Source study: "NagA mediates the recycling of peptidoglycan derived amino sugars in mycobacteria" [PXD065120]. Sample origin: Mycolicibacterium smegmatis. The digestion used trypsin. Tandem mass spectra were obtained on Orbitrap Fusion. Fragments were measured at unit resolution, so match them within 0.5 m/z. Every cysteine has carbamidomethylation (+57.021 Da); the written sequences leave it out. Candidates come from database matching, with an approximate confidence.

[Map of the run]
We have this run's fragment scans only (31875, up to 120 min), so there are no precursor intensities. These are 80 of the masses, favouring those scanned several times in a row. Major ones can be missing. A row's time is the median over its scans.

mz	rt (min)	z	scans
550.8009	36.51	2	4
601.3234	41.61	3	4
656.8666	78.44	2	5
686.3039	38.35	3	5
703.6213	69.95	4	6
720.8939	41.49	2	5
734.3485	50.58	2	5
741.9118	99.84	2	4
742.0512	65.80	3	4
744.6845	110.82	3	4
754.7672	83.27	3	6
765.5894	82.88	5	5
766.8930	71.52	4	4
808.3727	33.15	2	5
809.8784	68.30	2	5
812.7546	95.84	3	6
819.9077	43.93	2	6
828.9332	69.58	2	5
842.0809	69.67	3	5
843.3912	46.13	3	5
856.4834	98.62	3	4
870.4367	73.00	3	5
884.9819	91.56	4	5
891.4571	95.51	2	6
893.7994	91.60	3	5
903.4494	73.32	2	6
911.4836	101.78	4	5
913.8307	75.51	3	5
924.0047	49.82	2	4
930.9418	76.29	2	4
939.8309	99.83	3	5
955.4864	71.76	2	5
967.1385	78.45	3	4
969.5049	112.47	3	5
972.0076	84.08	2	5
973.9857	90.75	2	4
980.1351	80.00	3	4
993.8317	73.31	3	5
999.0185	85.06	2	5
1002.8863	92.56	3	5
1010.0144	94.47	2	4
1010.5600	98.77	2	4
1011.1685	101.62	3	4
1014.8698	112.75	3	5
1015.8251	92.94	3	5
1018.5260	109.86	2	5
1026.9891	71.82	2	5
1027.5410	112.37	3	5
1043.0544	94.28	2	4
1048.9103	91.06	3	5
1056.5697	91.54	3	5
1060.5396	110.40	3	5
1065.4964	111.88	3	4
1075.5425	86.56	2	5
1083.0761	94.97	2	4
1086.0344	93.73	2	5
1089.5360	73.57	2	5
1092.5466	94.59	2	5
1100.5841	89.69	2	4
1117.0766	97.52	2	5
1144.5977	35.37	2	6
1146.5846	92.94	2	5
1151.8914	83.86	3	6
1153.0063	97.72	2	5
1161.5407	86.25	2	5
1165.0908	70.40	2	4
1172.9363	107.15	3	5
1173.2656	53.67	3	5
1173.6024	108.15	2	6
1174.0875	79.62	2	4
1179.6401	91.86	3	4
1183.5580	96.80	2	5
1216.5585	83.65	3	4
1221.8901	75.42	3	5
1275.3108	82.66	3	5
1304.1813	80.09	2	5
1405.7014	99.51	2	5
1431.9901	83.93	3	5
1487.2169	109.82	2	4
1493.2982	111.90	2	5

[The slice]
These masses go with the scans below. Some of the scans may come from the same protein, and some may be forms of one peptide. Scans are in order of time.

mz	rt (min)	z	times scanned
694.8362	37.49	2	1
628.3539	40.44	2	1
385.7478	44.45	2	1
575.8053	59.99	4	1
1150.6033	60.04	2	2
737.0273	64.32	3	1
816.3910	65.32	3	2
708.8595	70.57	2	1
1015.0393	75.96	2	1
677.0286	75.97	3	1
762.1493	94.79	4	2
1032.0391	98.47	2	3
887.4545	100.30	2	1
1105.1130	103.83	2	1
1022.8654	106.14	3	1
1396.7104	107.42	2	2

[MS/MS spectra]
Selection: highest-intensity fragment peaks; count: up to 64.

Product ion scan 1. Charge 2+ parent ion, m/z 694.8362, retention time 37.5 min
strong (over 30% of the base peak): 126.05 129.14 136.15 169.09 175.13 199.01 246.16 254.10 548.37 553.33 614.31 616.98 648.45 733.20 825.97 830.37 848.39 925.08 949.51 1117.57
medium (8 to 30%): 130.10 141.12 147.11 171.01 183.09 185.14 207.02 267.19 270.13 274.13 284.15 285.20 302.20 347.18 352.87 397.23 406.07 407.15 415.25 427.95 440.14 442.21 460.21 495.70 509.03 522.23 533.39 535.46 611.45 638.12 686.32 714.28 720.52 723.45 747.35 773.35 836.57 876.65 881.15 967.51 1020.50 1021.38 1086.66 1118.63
Call: (ac)-TQPATTVDADTAR - 99%
Ions assigned:
175.13 → y1
246.16 → y2
347.18 → y3
533.39 → y5
648.45 → y6
747.35 → y7
848.39 → y8
949.51 → y9
1020.50 → y10
1117.57 → y11
440.14 → b4
254.10 → b2-18
723.45 → b7-18
1021.38 → y10 M+1
1118.63 → y11 M+1

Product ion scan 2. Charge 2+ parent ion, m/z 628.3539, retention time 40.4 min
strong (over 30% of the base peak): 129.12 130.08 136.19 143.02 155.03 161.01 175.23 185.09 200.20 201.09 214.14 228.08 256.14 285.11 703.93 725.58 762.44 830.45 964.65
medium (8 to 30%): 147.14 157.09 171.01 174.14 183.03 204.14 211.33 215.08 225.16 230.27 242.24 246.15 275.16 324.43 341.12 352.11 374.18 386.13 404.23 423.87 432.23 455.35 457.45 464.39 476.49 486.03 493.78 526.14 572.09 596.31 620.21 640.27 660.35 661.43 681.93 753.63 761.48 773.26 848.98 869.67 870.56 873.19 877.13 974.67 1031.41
Call: IAAAVGINGDVGAK - 99%
Ions assigned:
147.14 → y1
275.16 → y3
374.18 → y4
660.35 → y7
773.26 → y8
830.45 → y9
572.09 → y13(2+)
185.09 → b2
256.14 → b3
596.31 → b7
129.12 → y1-18
200.20 → y2-18
157.09 → a2
228.08 → a3
455.35 → a6

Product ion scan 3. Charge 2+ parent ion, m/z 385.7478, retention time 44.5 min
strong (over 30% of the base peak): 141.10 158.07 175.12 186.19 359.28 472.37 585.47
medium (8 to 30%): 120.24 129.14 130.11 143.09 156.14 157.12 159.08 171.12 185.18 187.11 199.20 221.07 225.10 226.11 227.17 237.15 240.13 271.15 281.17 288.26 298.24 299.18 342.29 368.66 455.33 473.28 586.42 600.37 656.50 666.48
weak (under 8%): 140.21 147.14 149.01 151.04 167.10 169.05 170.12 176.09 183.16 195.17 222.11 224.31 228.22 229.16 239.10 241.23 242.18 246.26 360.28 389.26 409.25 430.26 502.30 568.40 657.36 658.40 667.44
Call: NALLALR - 99%
Ions assigned:
175.12 → y1
288.26 → y2
359.28 → y3
472.37 → y4
585.47 → y5
656.50 → y6
186.19 → b2
299.18 → b3
157.12 → y1-18
342.29 → y3-17
169.05 → b2-17
281.17 → b3-18
158.07 → a2
271.15 → a3 or y2-17
455.33 → y4-17 or a5
360.28 → y3 M+1
473.28 → y4 M+1
586.42 → y5 M+1
657.36 → y6 M+1

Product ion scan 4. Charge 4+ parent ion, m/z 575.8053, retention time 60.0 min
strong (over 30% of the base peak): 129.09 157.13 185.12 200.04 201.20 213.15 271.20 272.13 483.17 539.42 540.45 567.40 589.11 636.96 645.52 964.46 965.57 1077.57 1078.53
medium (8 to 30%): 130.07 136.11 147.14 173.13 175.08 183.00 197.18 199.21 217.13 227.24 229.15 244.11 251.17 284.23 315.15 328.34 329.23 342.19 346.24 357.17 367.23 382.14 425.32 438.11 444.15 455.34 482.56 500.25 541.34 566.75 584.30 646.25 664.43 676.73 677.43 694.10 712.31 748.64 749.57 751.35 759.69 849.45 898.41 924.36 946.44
Call: AQALAEAGADLLVIDTAHGHQAK - 99%
Ions assigned:
147.14 → y1
346.24 → y3
483.17 → y4
677.43 → y6
849.45 → y8
964.46 → y9
1077.57 → y10
539.42 → y10(2+)
589.11 → y11(2+)
645.52 → y12(2+)
759.69 → y14(2+)
200.04 → b2
271.20 → b3
455.34 → b5
584.30 → b6
712.31 → b8
898.41 → b10
129.09 → y1-18
946.44 → y9-18
183.00 → b2-17
367.23 → b4-17
328.34 → b7(2+) or y3-18
1078.53 → y10 M+1

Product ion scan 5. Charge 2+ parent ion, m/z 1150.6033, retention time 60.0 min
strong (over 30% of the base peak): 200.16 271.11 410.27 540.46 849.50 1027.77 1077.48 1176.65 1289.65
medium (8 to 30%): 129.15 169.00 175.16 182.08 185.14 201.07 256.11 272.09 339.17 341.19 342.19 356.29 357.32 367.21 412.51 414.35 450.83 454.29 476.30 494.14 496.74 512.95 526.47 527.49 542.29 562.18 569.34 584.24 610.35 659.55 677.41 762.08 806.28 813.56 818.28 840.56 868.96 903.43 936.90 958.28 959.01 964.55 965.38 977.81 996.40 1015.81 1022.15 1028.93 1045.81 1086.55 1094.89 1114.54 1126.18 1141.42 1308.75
Same neutral mass as scan 4, at another charge and at about the same time. Shared peaks include scan 4's b2, b3, b6, y6, y8, y9 and y10.
Call: AQALAEAGADLLVIDTAHGHQAK - 99%
Ions assigned:
540.46 → y5
677.41 → y6
849.50 → y8
964.55 → y9
1077.48 → y10
1176.65 → y11
1289.65 → y12
959.01 → y19(2+)
1015.81 → y20(2+)
200.16 → b2
271.11 → b3
584.24 → b6
129.15 → y1-18
182.08 → b2-18
367.21 → b4-17
356.29 → a4
965.38 → y9 M+1

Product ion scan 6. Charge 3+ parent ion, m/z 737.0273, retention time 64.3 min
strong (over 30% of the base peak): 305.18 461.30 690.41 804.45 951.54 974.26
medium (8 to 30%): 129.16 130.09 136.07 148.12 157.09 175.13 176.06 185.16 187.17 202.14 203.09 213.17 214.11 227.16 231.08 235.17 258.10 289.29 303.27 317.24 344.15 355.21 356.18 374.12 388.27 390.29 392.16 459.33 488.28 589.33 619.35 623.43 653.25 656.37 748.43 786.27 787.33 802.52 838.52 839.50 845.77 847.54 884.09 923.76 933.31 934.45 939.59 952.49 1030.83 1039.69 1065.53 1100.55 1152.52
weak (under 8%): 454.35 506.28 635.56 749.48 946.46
Call: MMTGVGRPQFSAVVECAAAAR - 99%
Ions assigned:
175.13 → y1
317.24 → y3
388.27 → y4
459.33 → y5
619.35 → y6
748.43 → y7
847.54 → y8
946.46 → y9
690.41 → y13(2+)
845.77 → y16(2+)
923.76 → y18(2+)
974.26 → y19(2+)
1039.69 → y20(2+)
157.09 → y1-18
623.43 → b12-18(2+)
235.17 → a2
802.52 → a8
749.48 → y7 M+1

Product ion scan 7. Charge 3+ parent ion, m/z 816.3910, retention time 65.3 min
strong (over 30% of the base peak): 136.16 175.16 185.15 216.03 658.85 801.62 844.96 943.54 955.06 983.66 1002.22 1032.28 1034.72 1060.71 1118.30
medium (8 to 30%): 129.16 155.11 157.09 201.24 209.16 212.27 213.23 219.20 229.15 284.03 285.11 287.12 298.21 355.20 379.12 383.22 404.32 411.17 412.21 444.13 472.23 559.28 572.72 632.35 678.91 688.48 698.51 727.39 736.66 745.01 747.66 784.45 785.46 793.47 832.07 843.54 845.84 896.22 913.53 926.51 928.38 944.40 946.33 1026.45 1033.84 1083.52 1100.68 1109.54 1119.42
Call: IVDGPGGYSGIDGDEQWAAEVRR - 99%
Ions assigned:
175.16 → y1
559.28 → y4
658.85 → y11(2+)
801.62 → y14(2+)
844.96 → y15(2+)
926.51 → y16(2+)
955.06 → y17(2+)
983.66 → y18(2+)
1032.28 → y19(2+)
688.48 → y19(3+)
1060.71 → y20(2+)
1118.30 → y21(2+)
213.23 → b2
157.09 → y1-18
185.15 → a2
136.16 → imm Y

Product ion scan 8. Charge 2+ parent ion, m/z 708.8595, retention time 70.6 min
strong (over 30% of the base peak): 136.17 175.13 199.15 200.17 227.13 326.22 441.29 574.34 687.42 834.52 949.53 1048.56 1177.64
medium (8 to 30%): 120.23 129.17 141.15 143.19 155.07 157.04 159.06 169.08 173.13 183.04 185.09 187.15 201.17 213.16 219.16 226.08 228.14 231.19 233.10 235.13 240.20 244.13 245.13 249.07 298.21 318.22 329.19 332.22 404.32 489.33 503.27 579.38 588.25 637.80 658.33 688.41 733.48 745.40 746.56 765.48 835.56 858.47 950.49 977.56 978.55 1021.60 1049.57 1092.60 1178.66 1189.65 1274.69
Call: AAPEVDFLAVNDR - 99%
Ions assigned:
175.13 → y1
404.32 → y3
503.27 → y4
574.34 → y5
687.42 → y6
834.52 → y7
949.53 → y8
1048.56 → y9
1177.64 → y10
1274.69 → y11
637.80 → y11(2+)
143.19 → b2
240.20 → b3
120.23 → imm F
688.41 → y6 M+1
835.56 → y7 M+1
950.49 → y8 M+1
1049.57 → y9 M+1
1178.66 → y10 M+1

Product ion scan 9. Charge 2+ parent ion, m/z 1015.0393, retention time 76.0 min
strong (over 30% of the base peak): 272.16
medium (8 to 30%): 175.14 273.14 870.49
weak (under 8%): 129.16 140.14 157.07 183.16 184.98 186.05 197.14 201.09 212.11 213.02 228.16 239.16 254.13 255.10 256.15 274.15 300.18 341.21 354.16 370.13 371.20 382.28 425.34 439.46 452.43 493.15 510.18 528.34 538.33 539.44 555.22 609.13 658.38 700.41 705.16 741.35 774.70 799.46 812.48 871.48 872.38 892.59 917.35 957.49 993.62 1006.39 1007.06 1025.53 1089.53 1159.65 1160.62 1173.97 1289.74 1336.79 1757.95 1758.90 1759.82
Call: VRDIALSDFVTAPVGTDPR - 90%
Ions assigned:
175.14 → y1
272.16 → y2
812.48 → y8
256.15 → b2
371.20 → b3
870.49 → b8
1757.95 → b17
254.13 → y2-18
255.10 → y2-17
239.16 → b2-17
354.16 → b3-17
871.48 → b8 M+1
1758.90 → b17 M+1

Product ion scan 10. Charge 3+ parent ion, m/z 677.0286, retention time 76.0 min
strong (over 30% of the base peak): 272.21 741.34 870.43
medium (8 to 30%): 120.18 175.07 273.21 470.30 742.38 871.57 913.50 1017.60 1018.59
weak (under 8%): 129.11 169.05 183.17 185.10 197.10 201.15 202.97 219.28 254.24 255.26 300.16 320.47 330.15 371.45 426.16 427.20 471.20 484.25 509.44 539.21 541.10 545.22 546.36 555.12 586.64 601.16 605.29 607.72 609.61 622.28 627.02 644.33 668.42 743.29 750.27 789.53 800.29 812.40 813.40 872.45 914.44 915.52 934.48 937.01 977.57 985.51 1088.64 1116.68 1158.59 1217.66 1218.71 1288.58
The same neutral mass as scan 9, in a different charge state and at about the same time. The peaks in common include scan 9's b8, y1, y2 and y8.
Call: VRDIALSDFVTAPVGTDPR - 99%
Ions assigned:
175.07 → y1
272.21 → y2
545.22 → y5
644.33 → y6
741.34 → y7
812.40 → y8
913.50 → y9
484.25 → b4
668.42 → b6
870.43 → b8
1017.60 → b9
509.44 → b9(2+)
1116.68 → b10
1217.66 → b11
254.24 → y2-18
470.30 → y4-18
120.18 → imm F
742.38 → y7 M+1
871.57 → b8 M+1
914.44 → y9 M+1
1018.59 → b9 M+1
1218.71 → b11 M+1

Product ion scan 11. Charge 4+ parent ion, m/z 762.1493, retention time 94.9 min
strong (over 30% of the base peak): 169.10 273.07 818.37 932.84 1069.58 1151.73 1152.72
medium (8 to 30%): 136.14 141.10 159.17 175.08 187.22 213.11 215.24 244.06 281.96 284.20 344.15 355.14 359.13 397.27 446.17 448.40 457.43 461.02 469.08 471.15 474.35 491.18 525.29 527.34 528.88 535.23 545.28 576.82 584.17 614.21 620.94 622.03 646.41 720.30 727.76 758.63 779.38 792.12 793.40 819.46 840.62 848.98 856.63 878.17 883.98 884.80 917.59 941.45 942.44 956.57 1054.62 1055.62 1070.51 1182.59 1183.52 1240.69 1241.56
Call: GATLLAHNYQLPAIQDVADHVGDSLALSR - 98%
Ions assigned:
175.08 → y1
446.17 → y4
646.41 → y6
818.37 → y8
917.59 → y9
1054.62 → y10
1240.69 → y12
620.94 → y12(2+)
727.76 → y14(2+)
792.12 → y15(2+)
883.98 → y17(2+)
932.84 → y18(2+)
527.34 → b6
941.45 → b9
471.15 → b9(2+)
1069.58 → b10
535.23 → b10(2+)
1182.59 → b11
136.14 → imm Y
1070.51 → b10 M+1
1183.52 → b11 M+1
1241.56 → y12 M+1

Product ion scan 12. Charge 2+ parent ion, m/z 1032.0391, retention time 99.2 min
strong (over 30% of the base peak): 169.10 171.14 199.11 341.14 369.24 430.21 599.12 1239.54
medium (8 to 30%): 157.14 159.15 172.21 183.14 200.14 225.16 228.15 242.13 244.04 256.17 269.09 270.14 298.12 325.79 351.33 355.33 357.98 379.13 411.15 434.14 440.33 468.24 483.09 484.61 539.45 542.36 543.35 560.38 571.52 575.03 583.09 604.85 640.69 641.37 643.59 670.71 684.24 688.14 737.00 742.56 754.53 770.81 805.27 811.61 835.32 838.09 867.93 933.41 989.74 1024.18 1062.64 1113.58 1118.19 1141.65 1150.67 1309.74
Call: VVLGVQSAAGFAEGHPLPAGW - 90%
Ions assigned:
430.21 → y4
543.35 → y5
1309.74 → y13
199.11 → b2
369.24 → b4
468.24 → b5
754.53 → b8
244.04 → y2-18
171.14 → a2
440.33 → a5
159.15 → imm W

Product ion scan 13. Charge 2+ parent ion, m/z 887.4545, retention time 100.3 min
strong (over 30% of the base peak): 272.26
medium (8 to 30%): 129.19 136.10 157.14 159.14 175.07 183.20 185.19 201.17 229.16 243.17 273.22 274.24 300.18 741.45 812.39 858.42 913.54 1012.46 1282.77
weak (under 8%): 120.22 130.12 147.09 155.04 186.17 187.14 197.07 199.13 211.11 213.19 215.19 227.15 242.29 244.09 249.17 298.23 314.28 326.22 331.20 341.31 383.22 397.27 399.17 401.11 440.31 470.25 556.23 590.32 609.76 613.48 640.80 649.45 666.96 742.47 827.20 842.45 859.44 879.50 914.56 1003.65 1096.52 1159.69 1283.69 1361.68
Relative to scan 10, the neutral mass is about 255.17 Da lighter. Shared peaks include scan 10's y1, y7, y8 and y9. Shifted by that mass: that scan's b4 to 229.16 (b2 here).
Call: DIALSDFVTAPVGTDPR - 99%
Ions assigned:
175.07 → y1
741.45 → y7
812.39 → y8
913.54 → y9
1012.46 → y10
1159.69 → y11
1361.68 → y13
229.16 → b2
300.18 → b3
157.14 → y1-18
470.25 → y4-18
211.11 → b2-18
201.17 → a2
272.26 → y2 or a3
120.22 → imm F
742.47 → y7 M+1
914.56 → y9 M+1

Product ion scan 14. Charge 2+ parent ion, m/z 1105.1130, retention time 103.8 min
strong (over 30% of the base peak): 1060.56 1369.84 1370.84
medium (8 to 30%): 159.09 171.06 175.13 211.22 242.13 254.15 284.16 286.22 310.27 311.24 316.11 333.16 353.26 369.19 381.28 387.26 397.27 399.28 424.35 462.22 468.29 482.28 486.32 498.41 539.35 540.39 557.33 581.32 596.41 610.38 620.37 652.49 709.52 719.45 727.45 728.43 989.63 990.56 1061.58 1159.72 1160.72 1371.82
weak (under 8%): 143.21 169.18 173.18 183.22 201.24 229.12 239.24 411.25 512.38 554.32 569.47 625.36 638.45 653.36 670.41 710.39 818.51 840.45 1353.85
Call: AVASLDLGLPLVAGNVVSAEGTR - 99%
Ions assigned:
175.13 → y1
333.16 → y3
462.22 → y4
620.37 → y6
719.45 → y7
818.51 → y8
989.63 → y10
1060.56 → y11
1159.72 → y12
1369.84 → y14
171.06 → b2
242.13 → b3
557.33 → b6
670.41 → b7
727.45 → b8
840.45 → b9
316.11 → y3-17
424.35 → b5-18
539.35 → b6-18
652.49 → b7-18
709.52 → b8-18
143.21 → a2
540.39 → b6-18 M+1
653.36 → b7-18 M+1
990.56 → y10 M+1
1061.58 → y11 M+1
1160.72 → y12 M+1
1370.84 → y14 M+1

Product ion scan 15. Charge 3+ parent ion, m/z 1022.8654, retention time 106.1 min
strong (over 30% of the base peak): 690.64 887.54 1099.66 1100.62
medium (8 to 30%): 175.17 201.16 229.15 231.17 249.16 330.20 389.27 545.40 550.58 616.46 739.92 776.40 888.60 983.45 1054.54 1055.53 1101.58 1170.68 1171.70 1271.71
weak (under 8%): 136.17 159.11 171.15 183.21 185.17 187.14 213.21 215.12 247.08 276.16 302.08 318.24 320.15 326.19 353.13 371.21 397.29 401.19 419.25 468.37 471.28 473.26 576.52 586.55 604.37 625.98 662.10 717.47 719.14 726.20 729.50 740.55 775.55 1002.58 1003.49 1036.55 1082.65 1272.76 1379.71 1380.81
Call: EVFDLLEHAPIDVAVM(ox)TAPDGTLAGVLTR - 99%
Ions assigned:
175.17 → y1
276.16 → y2
389.27 → y3
545.40 → y5
616.46 → y6
729.50 → y7
887.54 → y9
1002.58 → y10
1099.66 → y11
550.58 → y11(2+)
1170.68 → y12
1271.71 → y13
229.15 → b2
604.37 → b5
717.47 → b6
983.45 → b8
1054.54 → b9
1379.71 → b12
690.64 → b12(2+)
739.92 → b13(2+)
775.55 → b14(2+)
371.21 → y3-18
471.28 → y4-17
1082.65 → y11-17
473.26 → b4-18
1036.55 → b9-18
201.16 → a2
888.60 → y9 M+1
1003.49 → y10 M+1
1055.53 → b9 M+1
1100.62 → y11 M+1
1171.70 → y12 M+1
1272.76 → y13 M+1
1380.81 → b12 M+1

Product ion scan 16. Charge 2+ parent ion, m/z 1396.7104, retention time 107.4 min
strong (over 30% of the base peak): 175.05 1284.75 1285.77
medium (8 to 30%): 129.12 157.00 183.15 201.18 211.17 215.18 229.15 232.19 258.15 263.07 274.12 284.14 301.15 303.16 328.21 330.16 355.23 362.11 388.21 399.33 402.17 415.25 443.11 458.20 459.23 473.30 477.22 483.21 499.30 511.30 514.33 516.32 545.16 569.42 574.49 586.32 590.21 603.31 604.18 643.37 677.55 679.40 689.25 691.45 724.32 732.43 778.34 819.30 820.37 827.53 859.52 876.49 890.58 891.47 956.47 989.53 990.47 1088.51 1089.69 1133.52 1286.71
Call: FDVDLSTVDGSGTTIPVVVANMTAVAGR - 99%
Ions assigned:
175.05 → y1
232.19 → y2
303.16 → y3
402.17 → y4
473.30 → y5
574.49 → y6
819.30 → y8
890.58 → y9
989.53 → y10
1088.51 → y11
1284.75 → y13
263.07 → b2
362.11 → b3
477.22 → b4
590.21 → b5
778.34 → b7
859.52 → b8-18
891.47 → y9 M+1
990.47 → y10 M+1
1285.77 → y13 M+1

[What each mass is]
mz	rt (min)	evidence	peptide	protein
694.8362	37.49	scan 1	(ac)-TQPATTVDADTAR	ATPase family protein associated with various cellular activities (AAA) (A0R5K0)
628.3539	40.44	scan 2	IAAAVGINGDVGAK	guaB1
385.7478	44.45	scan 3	NALLALR	ATPase family protein associated with various cellular activities (AAA) (A0R5K0)
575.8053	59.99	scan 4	AQALAEAGADLLVIDTAHGHQAK	guaB1
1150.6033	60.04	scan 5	AQALAEAGADLLVIDTAHGHQAK	guaB1
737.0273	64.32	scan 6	MMTGVGRPQFSAVVECAAAAR	guaB1
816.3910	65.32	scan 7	IVDGPGGYSGIDGDEQWAAEVRR	nadA
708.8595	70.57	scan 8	AAPEVDFLAVNDR	nadA
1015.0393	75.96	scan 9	VRDIALSDFVTAPVGTDPR	guaB1
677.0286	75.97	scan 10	VRDIALSDFVTAPVGTDPR	guaB1
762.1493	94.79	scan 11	GATLLAHNYQLPAIQDVADHVGDSLALSR	nadA
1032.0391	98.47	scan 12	VVLGVQSAAGFAEGHPLPAGW	guaB1
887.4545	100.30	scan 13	DIALSDFVTAPVGTDPR	guaB1
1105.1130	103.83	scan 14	AVASLDLGLPLVAGNVVSAEGTR	guaB1
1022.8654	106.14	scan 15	EVFDLLEHAPIDVAVM(ox)TAPDGTLAGVLTR	guaB1
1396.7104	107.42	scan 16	FDVDLSTVDGSGTTIPVVVANMTAVAGR	guaB1

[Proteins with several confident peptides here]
- Scans 1 and 3: 2 peptides of ATPase family protein associated with various cellular activities (AAA) (MSMEG_6219, A0R5K0). These scans cover residues 2-21 of its 323 residues.
- Scans 2, 4, 5, 6, 9, 10, 12, 13, 14, 15 and 16: 9 peptides of GMP reductase (guaB1, A0QYE8). These scans cover residues 31-58, 149-196, 217-253, 260-282, 306-326 and 458-478 of its 478 residues.
- Scans 7, 8 and 11: 3 peptides of Quinolinate synthase (nadA, I7G8R1). These scans cover residues 32-54, 60-88 and 299-311 of its 363 residues.